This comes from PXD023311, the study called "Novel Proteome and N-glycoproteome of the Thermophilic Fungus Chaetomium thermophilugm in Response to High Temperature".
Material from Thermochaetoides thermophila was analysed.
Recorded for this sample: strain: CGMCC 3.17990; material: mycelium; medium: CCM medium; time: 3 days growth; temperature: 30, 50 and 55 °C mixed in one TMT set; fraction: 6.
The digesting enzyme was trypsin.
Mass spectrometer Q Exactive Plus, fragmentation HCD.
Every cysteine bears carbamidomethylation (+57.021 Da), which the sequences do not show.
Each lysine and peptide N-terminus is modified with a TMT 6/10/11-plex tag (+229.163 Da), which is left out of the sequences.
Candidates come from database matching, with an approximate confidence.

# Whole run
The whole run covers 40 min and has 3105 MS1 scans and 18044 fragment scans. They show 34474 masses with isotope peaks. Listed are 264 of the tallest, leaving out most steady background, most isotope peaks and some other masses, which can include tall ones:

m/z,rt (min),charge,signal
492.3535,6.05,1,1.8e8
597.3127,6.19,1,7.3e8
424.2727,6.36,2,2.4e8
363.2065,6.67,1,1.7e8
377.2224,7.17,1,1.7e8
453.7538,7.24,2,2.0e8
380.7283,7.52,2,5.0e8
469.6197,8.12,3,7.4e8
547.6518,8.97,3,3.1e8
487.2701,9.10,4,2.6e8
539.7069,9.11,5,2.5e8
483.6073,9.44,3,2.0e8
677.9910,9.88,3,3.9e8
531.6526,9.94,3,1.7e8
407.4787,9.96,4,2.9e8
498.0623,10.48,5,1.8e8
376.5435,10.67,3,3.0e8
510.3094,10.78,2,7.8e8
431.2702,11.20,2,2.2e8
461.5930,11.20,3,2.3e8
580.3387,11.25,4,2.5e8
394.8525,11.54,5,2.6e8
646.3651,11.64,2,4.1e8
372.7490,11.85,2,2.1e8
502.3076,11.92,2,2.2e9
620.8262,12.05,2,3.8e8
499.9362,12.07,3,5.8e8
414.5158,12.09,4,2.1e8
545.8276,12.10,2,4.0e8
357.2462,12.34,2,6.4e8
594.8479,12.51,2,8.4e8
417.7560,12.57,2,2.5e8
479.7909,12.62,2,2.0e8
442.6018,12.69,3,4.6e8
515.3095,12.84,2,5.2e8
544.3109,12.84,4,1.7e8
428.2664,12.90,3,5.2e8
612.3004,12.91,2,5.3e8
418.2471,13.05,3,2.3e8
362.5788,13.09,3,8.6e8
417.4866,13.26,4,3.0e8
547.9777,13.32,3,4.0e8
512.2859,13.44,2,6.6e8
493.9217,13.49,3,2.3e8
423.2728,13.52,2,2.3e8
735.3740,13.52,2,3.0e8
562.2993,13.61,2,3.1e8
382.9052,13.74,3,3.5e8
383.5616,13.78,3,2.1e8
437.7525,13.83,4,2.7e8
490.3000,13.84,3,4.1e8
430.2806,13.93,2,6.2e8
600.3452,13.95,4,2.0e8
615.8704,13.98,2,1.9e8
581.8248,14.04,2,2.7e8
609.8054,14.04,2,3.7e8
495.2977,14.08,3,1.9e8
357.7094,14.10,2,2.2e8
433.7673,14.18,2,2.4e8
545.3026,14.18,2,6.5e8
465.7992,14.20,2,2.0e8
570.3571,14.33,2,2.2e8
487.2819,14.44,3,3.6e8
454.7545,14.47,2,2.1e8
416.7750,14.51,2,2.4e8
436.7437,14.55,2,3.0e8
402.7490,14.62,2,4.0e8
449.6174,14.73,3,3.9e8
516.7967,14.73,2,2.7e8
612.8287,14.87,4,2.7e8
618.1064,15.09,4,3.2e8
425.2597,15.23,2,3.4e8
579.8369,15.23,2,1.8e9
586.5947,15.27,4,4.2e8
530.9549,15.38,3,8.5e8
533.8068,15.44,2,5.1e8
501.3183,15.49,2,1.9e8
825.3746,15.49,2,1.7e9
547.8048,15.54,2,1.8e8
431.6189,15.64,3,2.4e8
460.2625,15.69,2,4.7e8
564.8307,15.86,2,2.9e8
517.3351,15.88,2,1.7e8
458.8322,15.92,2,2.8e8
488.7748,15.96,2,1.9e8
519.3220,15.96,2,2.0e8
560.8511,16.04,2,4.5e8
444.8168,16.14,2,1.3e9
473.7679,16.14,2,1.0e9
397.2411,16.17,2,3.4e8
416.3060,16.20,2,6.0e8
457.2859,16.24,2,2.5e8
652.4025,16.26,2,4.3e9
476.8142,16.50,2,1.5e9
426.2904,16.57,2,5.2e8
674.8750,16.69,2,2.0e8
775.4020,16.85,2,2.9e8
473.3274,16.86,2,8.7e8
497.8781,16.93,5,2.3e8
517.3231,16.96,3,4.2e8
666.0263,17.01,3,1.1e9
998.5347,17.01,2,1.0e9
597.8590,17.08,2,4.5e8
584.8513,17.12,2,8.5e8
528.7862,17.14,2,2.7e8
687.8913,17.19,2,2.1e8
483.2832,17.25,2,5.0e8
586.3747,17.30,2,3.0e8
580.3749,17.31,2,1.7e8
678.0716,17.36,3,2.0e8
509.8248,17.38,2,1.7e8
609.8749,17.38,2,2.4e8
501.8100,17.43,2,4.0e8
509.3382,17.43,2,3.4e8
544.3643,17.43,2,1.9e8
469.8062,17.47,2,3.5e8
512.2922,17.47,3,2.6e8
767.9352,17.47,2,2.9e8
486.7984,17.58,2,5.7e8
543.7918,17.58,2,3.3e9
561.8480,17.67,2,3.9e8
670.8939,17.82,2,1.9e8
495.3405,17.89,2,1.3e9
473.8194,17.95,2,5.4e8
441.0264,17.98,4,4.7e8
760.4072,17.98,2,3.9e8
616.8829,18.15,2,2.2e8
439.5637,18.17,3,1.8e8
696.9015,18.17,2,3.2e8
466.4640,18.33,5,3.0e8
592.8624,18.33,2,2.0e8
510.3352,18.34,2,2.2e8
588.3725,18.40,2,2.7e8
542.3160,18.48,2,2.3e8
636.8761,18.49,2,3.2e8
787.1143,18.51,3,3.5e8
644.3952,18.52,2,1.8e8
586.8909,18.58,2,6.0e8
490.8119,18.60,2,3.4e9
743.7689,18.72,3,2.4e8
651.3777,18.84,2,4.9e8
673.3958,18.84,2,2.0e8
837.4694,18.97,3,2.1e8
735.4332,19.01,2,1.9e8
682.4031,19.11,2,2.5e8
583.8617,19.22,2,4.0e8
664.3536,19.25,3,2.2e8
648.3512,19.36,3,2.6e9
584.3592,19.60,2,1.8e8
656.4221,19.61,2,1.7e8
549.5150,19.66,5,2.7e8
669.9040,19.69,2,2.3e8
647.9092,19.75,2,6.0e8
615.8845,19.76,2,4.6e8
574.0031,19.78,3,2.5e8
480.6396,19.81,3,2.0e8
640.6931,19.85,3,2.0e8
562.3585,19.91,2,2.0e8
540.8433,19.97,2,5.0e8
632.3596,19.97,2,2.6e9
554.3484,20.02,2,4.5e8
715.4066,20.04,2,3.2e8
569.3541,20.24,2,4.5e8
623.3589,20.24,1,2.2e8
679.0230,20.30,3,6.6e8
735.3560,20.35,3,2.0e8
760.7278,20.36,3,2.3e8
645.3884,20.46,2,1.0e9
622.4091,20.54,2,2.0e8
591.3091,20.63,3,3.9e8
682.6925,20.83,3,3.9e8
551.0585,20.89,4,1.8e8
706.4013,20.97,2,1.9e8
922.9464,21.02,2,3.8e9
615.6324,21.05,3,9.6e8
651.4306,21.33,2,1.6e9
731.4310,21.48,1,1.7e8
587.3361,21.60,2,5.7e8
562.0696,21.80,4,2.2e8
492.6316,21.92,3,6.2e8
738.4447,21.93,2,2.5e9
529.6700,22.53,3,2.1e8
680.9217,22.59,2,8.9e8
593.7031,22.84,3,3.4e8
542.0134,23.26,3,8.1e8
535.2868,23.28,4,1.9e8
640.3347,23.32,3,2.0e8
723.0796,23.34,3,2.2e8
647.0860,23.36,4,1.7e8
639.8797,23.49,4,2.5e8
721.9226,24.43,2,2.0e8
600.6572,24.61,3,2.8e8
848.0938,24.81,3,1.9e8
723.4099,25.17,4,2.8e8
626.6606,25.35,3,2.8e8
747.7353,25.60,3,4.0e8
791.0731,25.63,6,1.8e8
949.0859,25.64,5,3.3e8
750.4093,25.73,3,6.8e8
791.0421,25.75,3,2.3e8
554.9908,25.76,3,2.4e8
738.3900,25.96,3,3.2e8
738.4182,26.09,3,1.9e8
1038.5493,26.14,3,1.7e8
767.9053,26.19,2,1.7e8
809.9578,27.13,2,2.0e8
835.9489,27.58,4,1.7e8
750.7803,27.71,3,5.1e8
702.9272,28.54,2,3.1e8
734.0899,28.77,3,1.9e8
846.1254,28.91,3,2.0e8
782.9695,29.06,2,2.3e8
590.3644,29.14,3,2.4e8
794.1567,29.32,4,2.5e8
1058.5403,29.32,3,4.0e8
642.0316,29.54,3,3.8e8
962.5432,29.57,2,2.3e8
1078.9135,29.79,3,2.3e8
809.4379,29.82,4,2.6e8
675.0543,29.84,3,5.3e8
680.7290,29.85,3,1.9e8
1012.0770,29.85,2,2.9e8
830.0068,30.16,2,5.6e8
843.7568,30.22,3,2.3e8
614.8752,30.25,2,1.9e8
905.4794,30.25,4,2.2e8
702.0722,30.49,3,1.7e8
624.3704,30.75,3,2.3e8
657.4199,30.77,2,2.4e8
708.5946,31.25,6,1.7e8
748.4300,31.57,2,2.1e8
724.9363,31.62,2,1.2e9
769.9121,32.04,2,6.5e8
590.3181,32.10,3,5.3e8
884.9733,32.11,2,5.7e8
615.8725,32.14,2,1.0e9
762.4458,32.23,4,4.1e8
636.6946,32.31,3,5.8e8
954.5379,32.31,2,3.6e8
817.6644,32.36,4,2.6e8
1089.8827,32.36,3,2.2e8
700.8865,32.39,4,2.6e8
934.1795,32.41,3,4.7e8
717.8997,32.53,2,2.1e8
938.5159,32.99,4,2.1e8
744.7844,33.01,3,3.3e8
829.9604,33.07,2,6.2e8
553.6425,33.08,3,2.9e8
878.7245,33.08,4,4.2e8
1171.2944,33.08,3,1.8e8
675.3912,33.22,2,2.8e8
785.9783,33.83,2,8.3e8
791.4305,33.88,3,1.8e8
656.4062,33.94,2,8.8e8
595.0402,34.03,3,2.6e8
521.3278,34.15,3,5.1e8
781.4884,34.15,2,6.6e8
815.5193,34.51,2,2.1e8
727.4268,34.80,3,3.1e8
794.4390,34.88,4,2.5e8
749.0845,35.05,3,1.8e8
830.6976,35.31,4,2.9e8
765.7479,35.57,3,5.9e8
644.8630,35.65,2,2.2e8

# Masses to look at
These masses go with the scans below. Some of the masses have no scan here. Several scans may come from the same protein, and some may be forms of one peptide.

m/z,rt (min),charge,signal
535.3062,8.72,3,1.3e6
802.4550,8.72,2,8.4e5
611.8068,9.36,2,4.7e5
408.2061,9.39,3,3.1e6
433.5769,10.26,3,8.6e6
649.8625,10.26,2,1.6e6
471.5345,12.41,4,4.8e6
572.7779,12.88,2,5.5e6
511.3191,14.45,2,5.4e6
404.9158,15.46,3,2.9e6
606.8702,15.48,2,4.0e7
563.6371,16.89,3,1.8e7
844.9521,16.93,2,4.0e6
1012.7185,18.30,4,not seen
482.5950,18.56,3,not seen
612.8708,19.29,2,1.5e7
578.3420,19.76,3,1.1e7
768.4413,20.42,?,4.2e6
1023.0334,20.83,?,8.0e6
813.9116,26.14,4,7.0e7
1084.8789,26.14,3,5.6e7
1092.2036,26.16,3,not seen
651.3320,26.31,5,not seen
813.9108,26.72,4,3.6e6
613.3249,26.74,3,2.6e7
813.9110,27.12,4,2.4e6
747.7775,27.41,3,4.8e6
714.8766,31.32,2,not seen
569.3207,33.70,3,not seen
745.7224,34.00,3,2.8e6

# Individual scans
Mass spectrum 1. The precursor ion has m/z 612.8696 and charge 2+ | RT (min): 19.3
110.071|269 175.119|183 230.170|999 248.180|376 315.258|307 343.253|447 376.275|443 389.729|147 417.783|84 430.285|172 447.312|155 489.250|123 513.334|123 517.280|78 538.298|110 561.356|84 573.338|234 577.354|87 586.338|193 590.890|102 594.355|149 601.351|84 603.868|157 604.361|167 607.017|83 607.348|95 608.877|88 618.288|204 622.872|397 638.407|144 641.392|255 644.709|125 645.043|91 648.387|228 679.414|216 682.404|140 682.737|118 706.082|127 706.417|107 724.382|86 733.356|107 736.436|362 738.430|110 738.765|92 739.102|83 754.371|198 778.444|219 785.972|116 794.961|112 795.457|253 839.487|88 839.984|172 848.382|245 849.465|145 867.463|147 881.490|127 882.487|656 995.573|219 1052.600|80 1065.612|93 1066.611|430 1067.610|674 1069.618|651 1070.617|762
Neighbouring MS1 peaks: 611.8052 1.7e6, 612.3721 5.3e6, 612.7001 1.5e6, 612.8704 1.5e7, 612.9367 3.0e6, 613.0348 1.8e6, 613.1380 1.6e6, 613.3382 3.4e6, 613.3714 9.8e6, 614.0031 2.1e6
Assignment: ISFSNAK [confident]
Source protein: mRNA decay factor PAT1 domain-containing protein (CTHT_0037140, G0S7Q2, Chaetomium thermophilum)
Peak labels: 230.170 -> intact tag, 882.487 -> y6, 343.253 -> b1, 376.275 -> y1, 315.258 -> a1, 795.457 -> y5, 648.387 -> y4, 430.285 -> b2, 604.361 -> precursor-NH3++, 603.868 -> precursor-H2O++, 447.312 -> y2, 849.465 -> b6, 577.354 -> b3, 561.356 -> y3

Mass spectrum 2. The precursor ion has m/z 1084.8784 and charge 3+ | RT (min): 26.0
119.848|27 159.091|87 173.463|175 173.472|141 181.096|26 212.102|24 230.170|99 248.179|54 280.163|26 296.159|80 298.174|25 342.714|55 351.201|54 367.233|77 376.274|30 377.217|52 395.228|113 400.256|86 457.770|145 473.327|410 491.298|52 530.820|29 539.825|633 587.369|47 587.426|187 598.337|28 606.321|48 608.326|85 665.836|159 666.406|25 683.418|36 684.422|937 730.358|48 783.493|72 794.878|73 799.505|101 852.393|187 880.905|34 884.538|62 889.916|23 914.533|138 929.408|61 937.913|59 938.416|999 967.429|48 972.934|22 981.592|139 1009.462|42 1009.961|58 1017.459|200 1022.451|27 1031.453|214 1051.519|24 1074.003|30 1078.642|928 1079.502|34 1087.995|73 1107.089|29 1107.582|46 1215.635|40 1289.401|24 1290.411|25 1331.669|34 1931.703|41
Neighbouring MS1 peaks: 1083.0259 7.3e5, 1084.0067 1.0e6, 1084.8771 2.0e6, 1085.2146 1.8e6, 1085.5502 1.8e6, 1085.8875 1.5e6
Assignment: KPDDWDDEEDGDWIPPTVPNPK [confident]
Source protein: Calnexin-like protein (CTHT_0053590, G0SBH4, Chaetomium thermophilum)
Peak labels: 938.416 -> b12++, 684.422 -> y4, 1078.642 -> y8, 539.825 -> y8++, 473.327 -> y2, 1031.453 -> b13++, 587.426 -> b1, 852.393 -> b10++, 665.836 -> b7++, 457.770 -> b4++, 981.592 -> y7, 914.533 -> b4, 395.228 -> internal PPTV, 799.505 -> b3, 230.170 -> intact tag, 159.091 -> W immonium, 400.256 -> b3++, 608.326 -> b6++, 296.159 -> internal PPT, 794.878 -> b9++, 1087.995 -> b14++, 783.493 -> y5, 884.538 -> y6, 929.408 -> b12-H2O++, 342.714 -> y4++, 491.298 -> y7++, 730.358 -> b8++, 606.321 -> internal PPTVPN, 587.369 -> y3, 1215.635 -> b6, 880.905 -> b11++, 376.274 -> y1, 530.820 -> y8-H2O++, 1022.451 -> b13-H2O++, 280.163 -> internal PTV-H2O, 298.174 -> internal PTV, 212.102 -> internal PN

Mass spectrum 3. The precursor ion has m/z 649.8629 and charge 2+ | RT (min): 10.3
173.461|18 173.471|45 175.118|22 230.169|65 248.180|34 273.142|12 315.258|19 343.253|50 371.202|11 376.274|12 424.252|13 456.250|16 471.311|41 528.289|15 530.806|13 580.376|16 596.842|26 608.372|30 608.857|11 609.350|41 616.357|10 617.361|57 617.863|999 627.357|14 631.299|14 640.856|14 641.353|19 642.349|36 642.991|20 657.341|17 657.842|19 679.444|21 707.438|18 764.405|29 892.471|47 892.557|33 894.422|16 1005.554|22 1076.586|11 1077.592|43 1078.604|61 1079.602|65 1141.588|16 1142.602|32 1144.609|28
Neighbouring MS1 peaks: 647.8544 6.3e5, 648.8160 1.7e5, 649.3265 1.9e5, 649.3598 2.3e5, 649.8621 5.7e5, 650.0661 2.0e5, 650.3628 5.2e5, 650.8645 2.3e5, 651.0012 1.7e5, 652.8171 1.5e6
Assignment: LQHVGM[Oxidation]VGGR [fairly confident]
Source protein: Fatty acid synthase subunit beta (CTHT_0037750, G0S867, Chaetomium thermophilum)
Peak labels: 617.863 -> precursor-CH4SO++, 230.169 -> intact tag, 343.253 -> b1, 892.471 -> y9-CH4SO, 471.311 -> b2, 608.372 -> b3, 175.118 -> y1, 679.444 -> a4, 641.353 -> precursor-NH3++, 315.258 -> a1, 707.438 -> b4, 456.250 -> b6++, 580.376 -> a3, 528.289 -> y6-CH4SO, 640.856 -> precursor-H2O++, 627.357 -> y7-CH4SO, 371.202 -> y4-NH3

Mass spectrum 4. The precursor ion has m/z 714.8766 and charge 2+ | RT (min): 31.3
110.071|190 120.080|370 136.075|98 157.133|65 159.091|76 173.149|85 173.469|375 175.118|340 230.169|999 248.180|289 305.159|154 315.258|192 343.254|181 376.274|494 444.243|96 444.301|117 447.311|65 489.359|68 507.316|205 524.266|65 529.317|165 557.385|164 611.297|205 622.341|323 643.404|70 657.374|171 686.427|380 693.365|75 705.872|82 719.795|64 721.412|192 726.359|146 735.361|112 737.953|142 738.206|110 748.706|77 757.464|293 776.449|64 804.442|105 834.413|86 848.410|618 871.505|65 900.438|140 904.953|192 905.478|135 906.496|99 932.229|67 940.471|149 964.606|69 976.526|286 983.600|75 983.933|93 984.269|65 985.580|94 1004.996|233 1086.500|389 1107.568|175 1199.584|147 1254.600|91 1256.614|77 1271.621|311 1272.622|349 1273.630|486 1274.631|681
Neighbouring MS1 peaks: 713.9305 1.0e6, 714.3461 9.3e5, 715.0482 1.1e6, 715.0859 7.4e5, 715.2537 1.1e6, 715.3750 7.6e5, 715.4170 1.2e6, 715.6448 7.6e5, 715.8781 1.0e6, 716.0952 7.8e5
Assignment: IGEQFTAMFR [confident]
Source protein: Tubulin beta chain (CTHT_0041050, G0SA54, Chaetomium thermophilum)
Peak labels: 230.169 -> intact tag, 1086.500 -> y9, 120.080 -> F immonium, 175.118 -> y1, 976.526 -> b7, 315.258 -> a1, 343.254 -> b1, 1107.568 -> b8, 657.374 -> b4, 529.317 -> b3, 305.159 -> y2-NH3, 900.438 -> y7, 804.442 -> b5, 705.872 -> precursor-H2O++, 524.266 -> y4, 776.449 -> a5

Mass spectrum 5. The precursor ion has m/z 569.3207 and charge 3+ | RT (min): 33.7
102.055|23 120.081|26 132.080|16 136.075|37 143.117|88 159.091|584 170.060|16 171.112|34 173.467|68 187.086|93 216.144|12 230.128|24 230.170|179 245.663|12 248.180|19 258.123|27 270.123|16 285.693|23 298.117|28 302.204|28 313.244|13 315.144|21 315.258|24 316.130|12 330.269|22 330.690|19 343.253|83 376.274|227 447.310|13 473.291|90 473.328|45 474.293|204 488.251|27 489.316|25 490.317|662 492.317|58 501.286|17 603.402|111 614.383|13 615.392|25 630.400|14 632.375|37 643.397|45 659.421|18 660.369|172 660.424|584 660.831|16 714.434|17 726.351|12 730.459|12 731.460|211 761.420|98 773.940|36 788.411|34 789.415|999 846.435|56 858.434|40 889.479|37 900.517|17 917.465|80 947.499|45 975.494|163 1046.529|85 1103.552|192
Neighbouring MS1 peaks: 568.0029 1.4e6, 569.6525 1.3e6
Assignment: IMWEWAGLNK [confident]
Source protein: Uncharacterized protein (CTHT_0031120, G0S489, Chaetomium thermophilum)
Peak labels: 789.415 -> b4, 490.317 -> y2, 159.091 -> W immonium, 660.424 -> y4, 376.274 -> y1, 731.460 -> y5, 474.293 -> b2, 1103.552 -> b7, 230.170 -> intact tag, 660.369 -> b3, 975.494 -> b5, 603.402 -> y3, 761.420 -> a4, 473.291 -> y2-NH3, 143.117 -> internal GL-CO, 1046.529 -> b6, 343.253 -> b1, 947.499 -> a5, 643.397 -> y4-NH3, 632.375 -> a3, 171.112 -> internal GL, 302.204 -> y3++, 298.117 -> internal WE-H2O, 258.123 -> internal WA, 230.128 -> internal WA-CO, 315.258 -> a1, 102.055 -> E immonium, 315.144 -> internal WAG, 714.434 -> y5-NH3, 900.517 -> y6-NH3, 316.130 -> internal WE, 245.663 -> y2++

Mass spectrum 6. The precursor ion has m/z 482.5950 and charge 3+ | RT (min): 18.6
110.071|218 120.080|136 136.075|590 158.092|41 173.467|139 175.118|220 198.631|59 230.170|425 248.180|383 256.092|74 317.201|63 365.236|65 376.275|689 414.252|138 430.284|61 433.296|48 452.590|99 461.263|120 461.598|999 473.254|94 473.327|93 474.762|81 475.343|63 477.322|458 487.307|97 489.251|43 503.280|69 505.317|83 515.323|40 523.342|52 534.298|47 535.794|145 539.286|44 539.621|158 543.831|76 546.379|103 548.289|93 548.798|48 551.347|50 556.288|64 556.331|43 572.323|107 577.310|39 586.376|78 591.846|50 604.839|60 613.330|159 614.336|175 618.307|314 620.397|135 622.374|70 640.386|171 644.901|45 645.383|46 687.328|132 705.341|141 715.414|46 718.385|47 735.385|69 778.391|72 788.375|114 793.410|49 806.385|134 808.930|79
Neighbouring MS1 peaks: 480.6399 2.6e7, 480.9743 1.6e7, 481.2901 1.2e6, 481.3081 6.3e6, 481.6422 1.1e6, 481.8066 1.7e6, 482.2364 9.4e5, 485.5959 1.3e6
Assignment: SWDSTYTK [fairly confident]
Source protein: mRNA decay factor PAT1 domain-containing protein (CTHT_0037140, G0S7Q2, Chaetomium thermophilum)
Peak labels: 376.275 -> y1, 136.075 -> Y immonium, 477.322 -> y2, 230.170 -> intact tag, 618.307 -> b3, 640.386 -> y3, 705.341 -> b4, 806.385 -> b5, 687.328 -> b4-H2O, 788.375 -> b5-H2O, 778.391 -> a5, 622.374 -> y3-H2O, 503.280 -> b2, 556.288 -> y7-H2O++, 317.201 -> b1

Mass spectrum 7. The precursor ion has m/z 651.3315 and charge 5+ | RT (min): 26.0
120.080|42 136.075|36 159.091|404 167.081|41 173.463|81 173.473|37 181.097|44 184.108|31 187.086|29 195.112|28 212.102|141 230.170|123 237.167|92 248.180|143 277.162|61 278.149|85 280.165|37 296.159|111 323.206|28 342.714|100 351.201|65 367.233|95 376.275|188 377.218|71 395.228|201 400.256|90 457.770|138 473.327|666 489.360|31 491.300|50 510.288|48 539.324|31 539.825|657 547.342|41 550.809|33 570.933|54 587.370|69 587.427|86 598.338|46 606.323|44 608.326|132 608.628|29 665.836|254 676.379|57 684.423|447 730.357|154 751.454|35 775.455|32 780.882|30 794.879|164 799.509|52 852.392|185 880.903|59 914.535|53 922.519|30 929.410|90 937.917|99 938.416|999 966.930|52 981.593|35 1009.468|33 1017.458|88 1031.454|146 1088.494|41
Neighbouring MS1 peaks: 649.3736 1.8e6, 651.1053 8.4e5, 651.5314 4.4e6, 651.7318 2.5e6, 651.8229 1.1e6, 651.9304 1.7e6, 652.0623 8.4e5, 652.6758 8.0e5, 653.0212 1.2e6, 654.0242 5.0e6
Same neutral mass as scan 2, at another charge and at about the same time. Shared peaks include scan 2's y1, y2, y3, y4, y4++, y7, y7++ and y8++.
Assignment: KPDDWDDEEDGDWIPPTVPNPK [confident]
Source protein: Calnexin-like protein (CTHT_0053590, G0SBH4, Chaetomium thermophilum)
Peak labels: 938.416 -> b12++, 473.327 -> y2, 539.825 -> y8++, 684.423 -> y4, 159.091 -> W immonium, 665.836 -> b7++, 395.228 -> internal PPTV, 376.275 -> y1, 852.392 -> b10++, 794.879 -> b9++, 730.357 -> b8++, 1031.454 -> b13++, 212.102 -> internal PN, 457.770 -> b4++, 608.326 -> b6++, 230.170 -> intact tag, 296.159 -> internal PPT, 342.714 -> y4++, 237.167 -> y2++, 400.256 -> b3++, 929.410 -> b12-H2O++, 587.427 -> b1, 278.149 -> internal PPT-H2O, 587.370 -> y3, 880.903 -> b11++, 914.535 -> b4, 799.509 -> b3, 491.300 -> y7++, 606.323 -> internal PPTVPN, 981.593 -> y7, 550.809 -> b5++, 184.108 -> internal PN-CO, 195.112 -> internal PP

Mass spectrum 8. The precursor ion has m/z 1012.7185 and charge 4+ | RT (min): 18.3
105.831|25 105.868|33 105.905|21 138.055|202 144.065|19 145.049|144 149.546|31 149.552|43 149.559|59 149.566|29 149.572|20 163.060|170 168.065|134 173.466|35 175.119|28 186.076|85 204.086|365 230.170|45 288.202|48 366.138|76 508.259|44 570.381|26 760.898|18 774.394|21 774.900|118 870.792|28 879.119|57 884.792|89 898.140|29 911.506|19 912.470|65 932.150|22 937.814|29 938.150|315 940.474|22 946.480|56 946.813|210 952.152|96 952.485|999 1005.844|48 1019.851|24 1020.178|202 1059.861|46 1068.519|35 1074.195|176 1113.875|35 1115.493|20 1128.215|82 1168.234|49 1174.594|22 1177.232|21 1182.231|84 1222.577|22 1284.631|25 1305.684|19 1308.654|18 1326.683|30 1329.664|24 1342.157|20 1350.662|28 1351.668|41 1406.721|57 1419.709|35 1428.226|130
Assignment: no confident match

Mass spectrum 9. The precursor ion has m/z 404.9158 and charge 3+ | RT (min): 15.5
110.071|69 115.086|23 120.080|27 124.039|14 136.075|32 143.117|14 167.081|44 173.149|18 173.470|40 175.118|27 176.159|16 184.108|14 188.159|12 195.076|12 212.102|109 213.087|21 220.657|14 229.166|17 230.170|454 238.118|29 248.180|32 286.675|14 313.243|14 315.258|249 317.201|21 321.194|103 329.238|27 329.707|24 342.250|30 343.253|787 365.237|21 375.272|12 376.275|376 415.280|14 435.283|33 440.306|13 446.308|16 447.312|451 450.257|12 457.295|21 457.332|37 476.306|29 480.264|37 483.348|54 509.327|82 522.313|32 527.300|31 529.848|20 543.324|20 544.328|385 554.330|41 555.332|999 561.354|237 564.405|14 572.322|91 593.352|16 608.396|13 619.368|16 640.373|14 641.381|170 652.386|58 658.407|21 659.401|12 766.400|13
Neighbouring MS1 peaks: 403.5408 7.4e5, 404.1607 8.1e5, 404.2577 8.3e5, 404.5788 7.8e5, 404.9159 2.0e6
Assignment: IPDPNAK [confident]
Source protein: Calnexin-like protein (CTHT_0053590, G0SBH4, Chaetomium thermophilum)
Peak labels: 555.332 -> b3, 343.253 -> b1, 230.170 -> intact tag, 447.312 -> y2, 544.328 -> y3-NH3, 376.275 -> y1, 315.258 -> a1, 561.354 -> y3, 641.381 -> y4-NH3, 212.102 -> internal PN, 321.194 -> y4-NH3++, 652.386 -> b4, 329.707 -> y4++, 658.407 -> y4, 213.087 -> internal PD, 184.108 -> internal PN-CO, 440.306 -> b2

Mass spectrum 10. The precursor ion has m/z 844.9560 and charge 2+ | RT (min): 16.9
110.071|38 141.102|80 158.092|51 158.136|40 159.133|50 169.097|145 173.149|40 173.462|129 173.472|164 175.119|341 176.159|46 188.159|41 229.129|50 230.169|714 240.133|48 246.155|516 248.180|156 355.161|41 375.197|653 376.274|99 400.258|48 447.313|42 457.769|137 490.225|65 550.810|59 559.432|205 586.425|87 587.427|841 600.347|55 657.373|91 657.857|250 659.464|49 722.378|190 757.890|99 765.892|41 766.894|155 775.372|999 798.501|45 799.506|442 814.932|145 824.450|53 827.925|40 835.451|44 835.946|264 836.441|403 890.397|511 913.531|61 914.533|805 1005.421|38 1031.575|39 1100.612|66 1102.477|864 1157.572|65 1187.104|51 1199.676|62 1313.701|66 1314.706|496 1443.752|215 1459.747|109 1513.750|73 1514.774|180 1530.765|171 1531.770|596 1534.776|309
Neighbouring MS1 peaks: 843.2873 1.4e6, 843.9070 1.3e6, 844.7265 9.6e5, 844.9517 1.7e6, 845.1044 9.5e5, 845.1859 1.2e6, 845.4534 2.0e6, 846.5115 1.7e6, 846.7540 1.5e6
Assignment: KPDDWVDEAR [confident]
Source protein: Calnexin-like protein (CTHT_0053590, G0SBH4, Chaetomium thermophilum)
Peak labels: 775.372 -> y6, 1102.477 -> y9, 587.427 -> b1, 914.533 -> b4, 230.169 -> intact tag, 375.197 -> y3, 246.155 -> y2, 890.397 -> y7, 1314.706 -> b7, 799.506 -> b3, 836.441 -> precursor-NH3++, 175.119 -> y1, 835.946 -> precursor-H2O++, 657.857 -> b7++, 1443.752 -> b8, 559.432 -> a1, 722.378 -> b8++, 1514.774 -> b9, 757.890 -> b9++, 1100.612 -> b5, 490.225 -> y4, 1199.676 -> b6, 550.810 -> b5++, 600.347 -> b6++, 158.092 -> y1-NH3, 229.129 -> y2-NH3, 1005.421 -> y8

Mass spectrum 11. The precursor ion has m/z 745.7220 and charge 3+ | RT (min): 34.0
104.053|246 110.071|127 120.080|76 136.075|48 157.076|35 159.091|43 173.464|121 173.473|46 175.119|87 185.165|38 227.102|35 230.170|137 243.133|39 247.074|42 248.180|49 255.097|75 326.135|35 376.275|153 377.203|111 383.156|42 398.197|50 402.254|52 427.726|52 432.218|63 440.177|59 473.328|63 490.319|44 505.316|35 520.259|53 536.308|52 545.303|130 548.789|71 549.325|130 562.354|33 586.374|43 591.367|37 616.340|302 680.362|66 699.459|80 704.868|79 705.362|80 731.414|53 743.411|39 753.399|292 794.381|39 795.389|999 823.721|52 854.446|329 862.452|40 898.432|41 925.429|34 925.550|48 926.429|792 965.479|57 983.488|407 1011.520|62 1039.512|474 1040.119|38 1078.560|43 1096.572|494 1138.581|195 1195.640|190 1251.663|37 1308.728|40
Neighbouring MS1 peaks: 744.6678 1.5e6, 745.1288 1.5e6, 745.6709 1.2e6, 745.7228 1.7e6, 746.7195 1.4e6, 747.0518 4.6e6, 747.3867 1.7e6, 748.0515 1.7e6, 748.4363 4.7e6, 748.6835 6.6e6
Assignment: TAFMDMLVLETHAIQER isolated at M+1 [confident]
Source protein: 116 kDa u5 small nuclear ribonucleoprotein component-like protein (CTHT_0054900, G0SBV2, Chaetomium thermophilum)
Peak labels: 795.389 -> b5, 926.429 -> b6, 1096.572 -> y9, 1039.512 -> b7, 983.488 -> y8, 854.446 -> y7, 616.340 -> y5, 753.399 -> y6, 104.053 -> M immonium, 1138.581 -> b8, 1195.640 -> y10, 230.170 -> intact tag, 545.303 -> y4, 549.325 -> b3, 110.071 -> H immonium, 377.203 -> y6++, 175.119 -> y1, 120.080 -> F immonium, 548.789 -> y9++, 680.362 -> b4, 432.218 -> y3, 1011.520 -> a7, 965.479 -> y8-H2O, 402.254 -> b2, 427.726 -> y7++, 1078.560 -> y9-H2O, 247.074 -> internal MD, 898.432 -> a6, 1308.728 -> y11, 243.133 -> internal LE, 1251.663 -> b9

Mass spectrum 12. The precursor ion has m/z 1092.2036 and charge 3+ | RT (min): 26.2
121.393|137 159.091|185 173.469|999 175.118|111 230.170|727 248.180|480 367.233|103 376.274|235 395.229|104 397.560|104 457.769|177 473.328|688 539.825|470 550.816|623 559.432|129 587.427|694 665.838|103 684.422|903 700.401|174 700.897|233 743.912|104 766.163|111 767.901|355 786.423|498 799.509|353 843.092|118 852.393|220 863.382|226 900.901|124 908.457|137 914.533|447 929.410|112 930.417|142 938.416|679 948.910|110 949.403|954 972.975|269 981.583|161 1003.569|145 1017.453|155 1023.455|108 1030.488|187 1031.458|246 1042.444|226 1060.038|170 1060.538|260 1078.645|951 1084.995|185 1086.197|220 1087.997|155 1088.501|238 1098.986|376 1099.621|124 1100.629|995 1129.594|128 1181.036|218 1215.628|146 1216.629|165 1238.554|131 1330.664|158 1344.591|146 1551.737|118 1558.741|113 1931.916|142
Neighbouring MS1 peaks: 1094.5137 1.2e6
Relative to scan 7, the neutral mass is about 21.97 Da heavier. Shared peaks include scan 7's b5++, b7++, b10++, y1, y2, y4, y7 and y8++. Shifted by that mass, divided by the ion's charge: scan 7's b12++ to 949.403, b13++ to 1042.444.
Assignment: KPDDWDDEEDGDWIPPTVPNPK and a sodium ion in place of a proton (+21.982 Da), position not fixed by the fragments [fairly confident]
Source protein: Calnexin-like protein (CTHT_0053590, G0SBH4, Chaetomium thermophilum)
Peak labels: 949.403 -> b12++, 1078.645 -> y8, 684.422 -> y4, 230.170 -> intact tag, 587.427 -> b1, 473.328 -> y2, 550.816 -> b5++, 786.423 -> y12++, 539.825 -> y8++, 914.533 -> b4, 1098.986 -> b14++, 799.509 -> b3, 972.975 -> y15++, 1088.501 -> y17++ 13C, 376.274 -> y1, 1042.444 -> b13++, 1086.197 -> precursor-H2O+++, 852.393 -> b10++, 1181.036 -> y18++, 1030.488 -> y16++, 159.091 -> W immonium, 457.769 -> b4++, 1216.629 -> b6 13C, 981.583 -> y7, 1330.664 -> b7, 1087.997 -> y17++, 1344.591 -> y21++, 1215.628 -> b6, 908.457 -> y14++, 1238.554 -> y19++, 559.432 -> a1, 395.229 -> internal PPTV, 665.838 -> b7++

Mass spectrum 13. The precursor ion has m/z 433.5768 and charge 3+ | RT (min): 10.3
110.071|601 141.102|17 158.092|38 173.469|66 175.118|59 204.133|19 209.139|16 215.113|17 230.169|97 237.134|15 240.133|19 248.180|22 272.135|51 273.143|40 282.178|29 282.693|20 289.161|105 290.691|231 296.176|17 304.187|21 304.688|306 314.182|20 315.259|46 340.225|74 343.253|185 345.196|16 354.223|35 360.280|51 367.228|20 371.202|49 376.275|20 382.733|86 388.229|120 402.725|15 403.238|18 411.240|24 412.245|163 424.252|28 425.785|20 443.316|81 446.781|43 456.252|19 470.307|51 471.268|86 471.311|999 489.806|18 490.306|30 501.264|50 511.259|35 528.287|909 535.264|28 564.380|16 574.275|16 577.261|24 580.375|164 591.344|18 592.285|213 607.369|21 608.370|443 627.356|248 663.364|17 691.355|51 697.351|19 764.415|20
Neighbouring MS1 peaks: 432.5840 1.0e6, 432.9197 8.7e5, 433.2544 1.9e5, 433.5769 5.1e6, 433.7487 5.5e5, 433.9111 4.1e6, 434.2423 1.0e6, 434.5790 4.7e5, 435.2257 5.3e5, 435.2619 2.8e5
The same neutral mass as scan 3, in a different charge state and at about the same time. Shared peaks include scan 3's b1, b2, b3, b6++ and y1.
Assignment: LQHVGM[Oxidation]VGGR [confident]
Source protein: Fatty acid synthase subunit beta (CTHT_0037750, G0S867, Chaetomium thermophilum)
Peak labels: 471.311 -> b2, 528.287 -> y6-CH4SO, 110.071 -> H immonium, 608.370 -> b3, 304.688 -> b3++, 627.356 -> y7-CH4SO, 592.285 -> y6, 343.253 -> b1, 580.375 -> a3, 412.245 -> precursor-CH4SO+++, 388.229 -> y4, 289.161 -> y3, 230.169 -> intact tag, 471.268 -> y5-CH4SO, 382.733 -> b5++, 443.316 -> a2, 175.118 -> y1, 691.355 -> y7, 272.135 -> y3-NH3, 371.202 -> y4-NH3, 315.259 -> a1, 158.092 -> y1-NH3, 354.223 -> b4++, 535.264 -> y5, 764.415 -> y8-CH4SO, 456.252 -> b6++, 591.344 -> b3-NH3, 215.113 -> y2-NH3, 296.176 -> b3-NH3++, 209.139 -> internal HV-CO, 237.134 -> internal HV

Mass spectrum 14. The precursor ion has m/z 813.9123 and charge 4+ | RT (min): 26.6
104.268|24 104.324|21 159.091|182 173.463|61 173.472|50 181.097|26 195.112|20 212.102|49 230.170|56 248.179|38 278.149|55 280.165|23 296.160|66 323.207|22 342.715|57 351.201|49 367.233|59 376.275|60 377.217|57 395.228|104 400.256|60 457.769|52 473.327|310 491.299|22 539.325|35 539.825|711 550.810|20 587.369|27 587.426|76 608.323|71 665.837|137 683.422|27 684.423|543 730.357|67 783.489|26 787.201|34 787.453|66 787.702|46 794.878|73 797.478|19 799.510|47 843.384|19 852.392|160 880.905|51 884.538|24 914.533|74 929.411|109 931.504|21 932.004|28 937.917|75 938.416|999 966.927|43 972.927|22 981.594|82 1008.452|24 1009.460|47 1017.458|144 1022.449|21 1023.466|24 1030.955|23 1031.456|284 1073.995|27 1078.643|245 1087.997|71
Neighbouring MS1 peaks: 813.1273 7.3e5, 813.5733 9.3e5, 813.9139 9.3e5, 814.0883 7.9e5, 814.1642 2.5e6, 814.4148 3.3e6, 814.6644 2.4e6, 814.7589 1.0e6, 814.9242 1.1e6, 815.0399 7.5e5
The same neutral mass as scan 7, in a different charge state. Shared peaks include that scan's y1, y2, y3, y4, y4++, y7, y7++ and y8++.
Assignment: KPDDWDDEEDGDWIPPTVPNPK [confident]
Source protein: Calnexin-like protein (CTHT_0053590, G0SBH4, Chaetomium thermophilum)
Peak labels: 938.416 -> b12++, 539.825 -> y8++, 684.423 -> y4, 473.327 -> y2, 1031.456 -> b13++, 1078.643 -> y8, 159.091 -> W immonium, 852.392 -> b10++, 665.837 -> b7++, 929.411 -> b12-H2O++, 395.228 -> internal PPTV, 981.594 -> y7, 587.426 -> b1, 914.533 -> b4, 794.878 -> b9++, 1087.997 -> b14++, 608.323 -> b6++, 730.357 -> b8++, 296.160 -> internal PPT, 376.275 -> y1, 400.256 -> b3++, 342.715 -> y4++, 230.170 -> intact tag, 278.149 -> internal PPT-H2O, 457.769 -> b4++, 880.905 -> b11++, 212.102 -> internal PN, 799.510 -> b3, 587.369 -> y3, 783.489 -> y5, 884.538 -> y6, 491.299 -> y7++, 1022.449 -> b13-H2O++, 195.112 -> internal PP, 550.810 -> b5++, 843.384 -> b10-H2O++

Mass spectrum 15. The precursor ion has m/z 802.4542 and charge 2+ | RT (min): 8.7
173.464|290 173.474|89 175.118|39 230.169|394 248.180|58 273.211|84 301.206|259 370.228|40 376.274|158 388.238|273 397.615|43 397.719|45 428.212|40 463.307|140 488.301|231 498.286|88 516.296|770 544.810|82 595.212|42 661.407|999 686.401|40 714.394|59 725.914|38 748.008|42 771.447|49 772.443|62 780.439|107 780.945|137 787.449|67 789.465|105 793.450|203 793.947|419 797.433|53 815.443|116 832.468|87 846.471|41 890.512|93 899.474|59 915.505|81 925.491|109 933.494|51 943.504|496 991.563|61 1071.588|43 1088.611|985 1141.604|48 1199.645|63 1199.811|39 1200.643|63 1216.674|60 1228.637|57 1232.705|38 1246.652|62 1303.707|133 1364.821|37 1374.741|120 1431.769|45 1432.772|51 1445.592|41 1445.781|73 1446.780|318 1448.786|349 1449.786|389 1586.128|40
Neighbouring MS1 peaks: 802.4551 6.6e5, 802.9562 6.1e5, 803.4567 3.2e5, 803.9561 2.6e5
Assignment: ASQPTTQPTSK [confident]
Source protein: mRNA decay factor PAT1 domain-containing protein (CTHT_0037140, G0S7Q2, Chaetomium thermophilum)
Peak labels: 661.407 -> y4, 1088.611 -> y8, 516.296 -> b3, 943.504 -> b7, 793.947 -> precursor-NH3++, 230.169 -> intact tag, 388.238 -> b2, 301.206 -> b1, 488.301 -> a3, 793.450 -> precursor-H2O++, 376.274 -> y1, 463.307 -> y2, 1303.707 -> y10, 815.443 -> b6, 925.491 -> b7-H2O, 789.465 -> y5, 890.512 -> y6, 498.286 -> b3-H2O, 273.211 -> a1, 544.810 -> y8++, 915.505 -> a7, 787.449 -> a6, 1200.643 -> a10, 1199.645 -> y9-NH3, 772.443 -> y5-NH3, 991.563 -> y7, 1216.674 -> y9, 714.394 -> b5, 1228.637 -> b10, 797.433 -> b6-H2O, 771.447 -> y5-H2O, 1141.604 -> b9, 1071.588 -> y8-NH3, 428.212 -> internal QPTT, 686.401 -> a5, 370.228 -> b2-H2O

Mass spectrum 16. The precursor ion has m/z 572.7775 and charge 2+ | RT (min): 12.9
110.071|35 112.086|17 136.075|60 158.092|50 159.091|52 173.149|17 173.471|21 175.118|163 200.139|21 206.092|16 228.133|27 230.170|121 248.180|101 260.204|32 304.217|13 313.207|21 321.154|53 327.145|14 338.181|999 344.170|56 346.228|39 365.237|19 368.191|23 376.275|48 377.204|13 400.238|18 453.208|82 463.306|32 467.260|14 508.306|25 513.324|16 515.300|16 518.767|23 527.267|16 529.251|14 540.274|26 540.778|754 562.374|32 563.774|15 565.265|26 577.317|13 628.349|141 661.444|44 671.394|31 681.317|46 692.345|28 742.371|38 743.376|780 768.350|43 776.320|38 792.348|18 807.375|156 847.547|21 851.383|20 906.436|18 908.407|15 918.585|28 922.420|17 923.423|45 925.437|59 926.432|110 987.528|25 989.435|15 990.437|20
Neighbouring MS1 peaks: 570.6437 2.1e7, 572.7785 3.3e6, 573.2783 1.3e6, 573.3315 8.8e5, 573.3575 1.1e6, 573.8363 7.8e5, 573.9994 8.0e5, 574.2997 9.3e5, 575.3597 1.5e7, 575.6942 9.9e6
Assignment: M[Oxidation]SIDDYR [confident]
Source protein: Uncharacterized protein (CTHT_0031120, G0S489, Chaetomium thermophilum)
Peak labels: 338.181 -> y2, 743.376 -> b5-CH4SO, 540.778 -> precursor-CH4SO++, 175.118 -> y1, 807.375 -> b5, 628.349 -> b4-CH4SO, 230.170 -> intact tag, 453.208 -> y3, 136.075 -> Y immonium, 321.154 -> y2-NH3, 158.092 -> y1-NH3, 681.317 -> y5, 768.350 -> y6, 692.345 -> b4, 906.436 -> b6-CH4SO, 400.238 -> b2-CH4SO, 112.086 -> R-NH3 immonium, 513.324 -> b3-CH4SO, 563.774 -> precursor-H2O++, 577.317 -> b3, 377.204 -> b1

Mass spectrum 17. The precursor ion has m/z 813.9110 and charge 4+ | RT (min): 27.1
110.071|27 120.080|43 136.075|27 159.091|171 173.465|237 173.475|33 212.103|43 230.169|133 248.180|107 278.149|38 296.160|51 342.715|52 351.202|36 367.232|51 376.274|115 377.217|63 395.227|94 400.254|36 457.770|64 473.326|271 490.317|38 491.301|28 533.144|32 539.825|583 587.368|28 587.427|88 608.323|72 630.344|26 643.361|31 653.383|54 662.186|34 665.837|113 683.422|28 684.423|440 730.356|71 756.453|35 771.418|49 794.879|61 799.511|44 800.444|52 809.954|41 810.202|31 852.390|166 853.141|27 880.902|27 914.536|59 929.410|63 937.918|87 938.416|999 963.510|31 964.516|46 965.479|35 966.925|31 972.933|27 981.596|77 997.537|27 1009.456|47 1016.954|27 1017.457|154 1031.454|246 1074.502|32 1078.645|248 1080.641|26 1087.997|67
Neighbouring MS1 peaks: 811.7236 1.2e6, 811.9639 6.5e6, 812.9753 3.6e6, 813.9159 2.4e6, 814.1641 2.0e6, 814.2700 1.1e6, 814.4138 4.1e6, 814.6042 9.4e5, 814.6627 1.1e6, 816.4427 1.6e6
The same neutral mass as scan 2, in a different charge state. The peaks in common include that scan's y2, y3, y4, y4++, y7, y7++, y8 and y8++.
Assignment: KPDDWDDEEDGDWIPPTVPNPK [confident]
Source protein: Calnexin-like protein (CTHT_0053590, G0SBH4, Chaetomium thermophilum)
Peak labels: 938.416 -> b12++, 539.825 -> y8++, 684.423 -> y4, 473.326 -> y2, 1078.645 -> y8, 1031.454 -> b13++, 159.091 -> W immonium, 852.390 -> b10++, 230.169 -> intact tag, 376.274 -> y1, 665.837 -> b7++, 395.227 -> internal PPTV, 587.427 -> b1, 981.596 -> y7, 608.323 -> b6++, 730.356 -> b8++, 1087.997 -> b14++, 457.770 -> b4++, 929.410 -> b12-H2O++, 794.879 -> b9++, 914.536 -> b4, 342.715 -> y4++, 296.160 -> internal PPT, 799.511 -> b3, 212.103 -> internal PN, 278.149 -> internal PPT-H2O, 400.254 -> b3++, 587.368 -> y3, 491.301 -> y7++, 880.902 -> b11++

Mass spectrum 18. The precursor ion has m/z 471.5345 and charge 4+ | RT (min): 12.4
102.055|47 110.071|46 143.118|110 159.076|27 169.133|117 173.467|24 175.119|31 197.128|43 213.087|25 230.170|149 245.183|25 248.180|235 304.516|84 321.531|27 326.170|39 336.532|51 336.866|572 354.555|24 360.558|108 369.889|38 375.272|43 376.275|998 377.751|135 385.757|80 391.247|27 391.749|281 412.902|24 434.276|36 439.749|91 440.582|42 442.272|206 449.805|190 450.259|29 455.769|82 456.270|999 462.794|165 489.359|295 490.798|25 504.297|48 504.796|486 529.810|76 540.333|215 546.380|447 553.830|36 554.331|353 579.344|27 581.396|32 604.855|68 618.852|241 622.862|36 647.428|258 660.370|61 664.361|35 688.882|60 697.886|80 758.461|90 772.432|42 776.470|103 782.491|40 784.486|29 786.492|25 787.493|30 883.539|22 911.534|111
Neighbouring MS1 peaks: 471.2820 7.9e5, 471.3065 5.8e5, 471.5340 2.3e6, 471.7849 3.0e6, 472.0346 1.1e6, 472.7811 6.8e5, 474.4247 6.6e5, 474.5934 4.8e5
Assignment: unassigned

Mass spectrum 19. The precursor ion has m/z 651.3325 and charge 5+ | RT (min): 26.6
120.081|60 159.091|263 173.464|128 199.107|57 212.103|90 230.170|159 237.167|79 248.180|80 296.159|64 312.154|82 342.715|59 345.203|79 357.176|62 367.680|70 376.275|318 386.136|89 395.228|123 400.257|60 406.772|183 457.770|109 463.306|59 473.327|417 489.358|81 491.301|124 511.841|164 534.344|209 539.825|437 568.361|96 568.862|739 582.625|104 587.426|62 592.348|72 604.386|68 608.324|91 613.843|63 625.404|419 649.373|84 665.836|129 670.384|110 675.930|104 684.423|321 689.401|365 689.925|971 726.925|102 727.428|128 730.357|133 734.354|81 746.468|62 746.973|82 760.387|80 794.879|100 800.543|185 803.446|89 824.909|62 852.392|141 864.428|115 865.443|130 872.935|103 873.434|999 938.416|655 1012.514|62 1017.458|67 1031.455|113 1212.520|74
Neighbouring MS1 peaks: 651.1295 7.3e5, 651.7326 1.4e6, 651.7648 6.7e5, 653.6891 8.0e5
The same precursor as scan 7. Shared peaks include that scan's b13++, y1, y2, y2++, y4, y4++, y7++ and y8++.
Assignment: KPDDWDDEEDGDWIPPTVPNPK [confident]
Source protein: Calnexin-like protein (CTHT_0053590, G0SBH4, Chaetomium thermophilum)
Peak labels: 938.416 -> b12++, 539.825 -> y8++, 473.327 -> y2, 689.401 -> y10++, 684.423 -> y4, 376.275 -> y1, 159.091 -> W immonium, 230.170 -> intact tag, 852.392 -> b10++, 730.357 -> b8++, 665.836 -> b7++, 491.301 -> y7++, 395.228 -> internal PPTV, 1031.455 -> b13++, 457.770 -> b4++, 794.879 -> b9++, 608.324 -> b6++, 237.167 -> y2++, 296.159 -> internal PPT, 587.426 -> b1, 400.257 -> b3++, 342.715 -> y4++

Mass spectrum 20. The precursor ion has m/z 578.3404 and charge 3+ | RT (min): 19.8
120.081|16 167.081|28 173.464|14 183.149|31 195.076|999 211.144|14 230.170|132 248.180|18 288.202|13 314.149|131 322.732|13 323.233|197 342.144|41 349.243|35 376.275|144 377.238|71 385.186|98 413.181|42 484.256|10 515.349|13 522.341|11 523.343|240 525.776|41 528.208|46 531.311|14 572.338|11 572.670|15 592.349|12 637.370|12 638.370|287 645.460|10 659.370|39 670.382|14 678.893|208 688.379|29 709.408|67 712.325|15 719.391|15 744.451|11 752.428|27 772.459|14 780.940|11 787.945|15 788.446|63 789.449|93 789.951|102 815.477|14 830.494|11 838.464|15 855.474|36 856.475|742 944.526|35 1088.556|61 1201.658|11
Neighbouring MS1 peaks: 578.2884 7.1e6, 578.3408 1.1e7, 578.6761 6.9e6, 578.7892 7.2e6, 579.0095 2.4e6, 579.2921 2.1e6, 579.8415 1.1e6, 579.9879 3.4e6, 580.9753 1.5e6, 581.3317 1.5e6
Assignment: FPGQLNSDLRK [confident]
Source protein: Tubulin beta chain (CTHT_0041050, G0SA54, Chaetomium thermophilum)
Peak labels: 678.893 -> y10++, 323.233 -> y3++, 376.275 -> y1, 230.170 -> intact tag, 377.238 -> b1, 1088.556 -> b8, 659.370 -> b4, 944.526 -> y6-NH3, 349.243 -> a1, 120.081 -> F immonium, 572.670 -> precursor-NH3+++, 772.459 -> b5, 531.311 -> b3, 515.349 -> y2-NH3, 572.338 -> precursor-H2O+++, 830.494 -> y5-NH3, 645.460 -> y3

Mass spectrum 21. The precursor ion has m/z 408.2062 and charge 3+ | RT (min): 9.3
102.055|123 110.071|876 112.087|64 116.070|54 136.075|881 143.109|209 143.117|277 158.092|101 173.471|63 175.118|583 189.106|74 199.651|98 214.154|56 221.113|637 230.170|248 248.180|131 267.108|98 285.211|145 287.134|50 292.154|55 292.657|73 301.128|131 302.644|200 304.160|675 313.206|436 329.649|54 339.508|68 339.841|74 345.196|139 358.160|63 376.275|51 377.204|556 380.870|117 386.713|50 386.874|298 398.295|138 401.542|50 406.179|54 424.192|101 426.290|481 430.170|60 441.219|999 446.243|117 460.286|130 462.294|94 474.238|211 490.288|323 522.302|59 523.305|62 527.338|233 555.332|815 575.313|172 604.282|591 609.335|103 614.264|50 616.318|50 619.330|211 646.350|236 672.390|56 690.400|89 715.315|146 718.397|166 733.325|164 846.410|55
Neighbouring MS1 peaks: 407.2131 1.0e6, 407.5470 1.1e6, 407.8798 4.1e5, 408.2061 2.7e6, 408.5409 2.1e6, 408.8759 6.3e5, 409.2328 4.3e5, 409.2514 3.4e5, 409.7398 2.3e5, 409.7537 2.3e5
Assignment: M[Oxidation]LEYHER [confident]
Source protein: Eukaryotic translation initiation factor 3 subunit C (NIP1, G0SFL2, Chaetomium thermophilum)
Peak labels: 441.219 -> y3, 136.075 -> Y immonium, 110.071 -> H immonium, 555.332 -> b3-CH4SO, 304.160 -> y2, 221.113 -> y3++, 604.282 -> y4, 175.118 -> y1, 377.204 -> b1, 426.290 -> b2-CH4SO, 490.288 -> b2, 386.874 -> precursor-CH4SO+++, 230.170 -> intact tag, 619.330 -> b3, 302.644 -> y4++, 718.397 -> b4-CH4SO, 733.325 -> y5, 715.315 -> y5-H2O, 301.128 -> internal YH, 102.055 -> E immonium, 424.192 -> y3-NH3, 158.092 -> y1-NH3, 267.108 -> internal HE, 462.294 -> a2, 112.087 -> R-NH3 immonium, 358.160 -> y5-H2O++, 430.170 -> internal EYH, 846.410 -> y6, 287.134 -> y2-NH3

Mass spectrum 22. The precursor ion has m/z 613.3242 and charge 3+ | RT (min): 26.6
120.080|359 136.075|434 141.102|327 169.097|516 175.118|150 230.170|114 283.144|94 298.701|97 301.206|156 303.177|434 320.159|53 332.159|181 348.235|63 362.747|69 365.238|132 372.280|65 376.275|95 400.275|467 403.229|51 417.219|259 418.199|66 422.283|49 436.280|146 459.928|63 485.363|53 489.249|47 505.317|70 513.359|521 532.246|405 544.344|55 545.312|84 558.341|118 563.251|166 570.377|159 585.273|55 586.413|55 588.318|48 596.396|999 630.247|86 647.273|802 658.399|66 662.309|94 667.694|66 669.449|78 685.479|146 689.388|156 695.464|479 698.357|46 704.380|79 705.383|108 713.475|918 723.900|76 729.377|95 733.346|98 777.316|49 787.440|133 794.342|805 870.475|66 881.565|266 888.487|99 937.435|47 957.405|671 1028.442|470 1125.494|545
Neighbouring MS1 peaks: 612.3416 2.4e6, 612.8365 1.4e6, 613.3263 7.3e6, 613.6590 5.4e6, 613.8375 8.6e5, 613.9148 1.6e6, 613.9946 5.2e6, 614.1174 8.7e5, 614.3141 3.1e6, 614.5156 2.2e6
Assignment: none found

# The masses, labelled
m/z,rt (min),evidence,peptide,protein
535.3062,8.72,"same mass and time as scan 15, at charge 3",ASQPTTQPTSK,mRNA decay factor PAT1 domain-containing protein (G0S7Q2)
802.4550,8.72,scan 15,ASQPTTQPTSK,mRNA decay factor PAT1 domain-containing protein (G0S7Q2)
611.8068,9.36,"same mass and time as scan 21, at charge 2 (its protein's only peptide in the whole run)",M[Oxidation]LEYHER,NIP1 (rests on one peptide)
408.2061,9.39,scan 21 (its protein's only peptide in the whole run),M[Oxidation]LEYHER,NIP1 (rests on one peptide)
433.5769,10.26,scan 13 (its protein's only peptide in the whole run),LQHVGM[Oxidation]VGGR,Fatty acid synthase subunit beta (G0S867) (rests on one peptide)
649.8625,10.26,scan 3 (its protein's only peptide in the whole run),LQHVGM[Oxidation]VGGR,Fatty acid synthase subunit beta (G0S867) (rests on one peptide)
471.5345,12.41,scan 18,unlabelled,-
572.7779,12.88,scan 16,M[Oxidation]SIDDYR,Uncharacterized protein (G0S489)
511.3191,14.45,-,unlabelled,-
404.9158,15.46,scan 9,IPDPNAK,Calnexin-like protein (G0SBH4)
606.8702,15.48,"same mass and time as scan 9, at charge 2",IPDPNAK,Calnexin-like protein (G0SBH4)
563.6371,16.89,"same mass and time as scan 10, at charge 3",KPDDWVDEAR,Calnexin-like protein (G0SBH4)
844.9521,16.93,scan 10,KPDDWVDEAR,Calnexin-like protein (G0SBH4)
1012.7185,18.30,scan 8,unlabelled,-
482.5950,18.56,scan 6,SWDSTYTK,mRNA decay factor PAT1 domain-containing protein (G0S7Q2)
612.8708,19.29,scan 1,ISFSNAK,mRNA decay factor PAT1 domain-containing protein (G0S7Q2)
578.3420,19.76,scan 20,FPGQLNSDLRK,Tubulin beta chain (G0SA54)
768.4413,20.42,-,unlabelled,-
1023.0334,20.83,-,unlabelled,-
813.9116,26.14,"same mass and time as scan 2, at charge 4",KPDDWDDEEDGDWIPPTVPNPK,Calnexin-like protein (G0SBH4)
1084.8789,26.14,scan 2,KPDDWDDEEDGDWIPPTVPNPK,Calnexin-like protein (G0SBH4)
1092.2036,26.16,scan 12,"KPDDWDDEEDGDWIPPTVPNPK, carrying a sodium ion in place of a proton (+21.982 Da) at an undetermined site",Calnexin-like protein (G0SBH4)
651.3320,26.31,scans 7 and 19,KPDDWDDEEDGDWIPPTVPNPK,Calnexin-like protein (G0SBH4)
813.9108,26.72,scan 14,KPDDWDDEEDGDWIPPTVPNPK,Calnexin-like protein (G0SBH4)
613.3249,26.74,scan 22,unlabelled,-
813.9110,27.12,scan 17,KPDDWDDEEDGDWIPPTVPNPK,Calnexin-like protein (G0SBH4)
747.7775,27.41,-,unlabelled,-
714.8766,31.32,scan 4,IGEQFTAMFR,Tubulin beta chain (G0SA54)
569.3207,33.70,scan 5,IMWEWAGLNK,Uncharacterized protein (G0S489)
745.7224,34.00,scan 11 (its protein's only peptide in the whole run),TAFMDMLVLETHAIQER isolated at M+1,116 kDa u5 small nuclear ribonucleoprotein component-like protein (G0SBV2) (rests on one peptide)

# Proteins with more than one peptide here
- Scans 1, 6 and 15: 3 peptides of mRNA decay factor PAT1 domain-containing protein (CTHT_0037140, G0S7Q2, Chaetomium thermophilum). These scans cover residues 101-111, 507-513 and 751-758 of its 847 residues.
- Scans 2, 7, 9, 10, 12, 14, 17 and 19: 3 peptides of Calnexin-like protein (CTHT_0053590, G0SBH4, Chaetomium thermophilum). These scans cover residues 272-288 and 327-348 of its 575 residues.
- Scans 4 and 20: 2 peptides of Tubulin beta chain (CTHT_0041050, G0SA54, Chaetomium thermophilum). These scans cover residues 242-252 and 381-390 of its 447 residues.
- Scans 5 and 16: 2 peptides of Uncharacterized protein (CTHT_0031120, G0S489, Chaetomium thermophilum). These scans cover residues 68-77 and 79-85 of its 340 residues.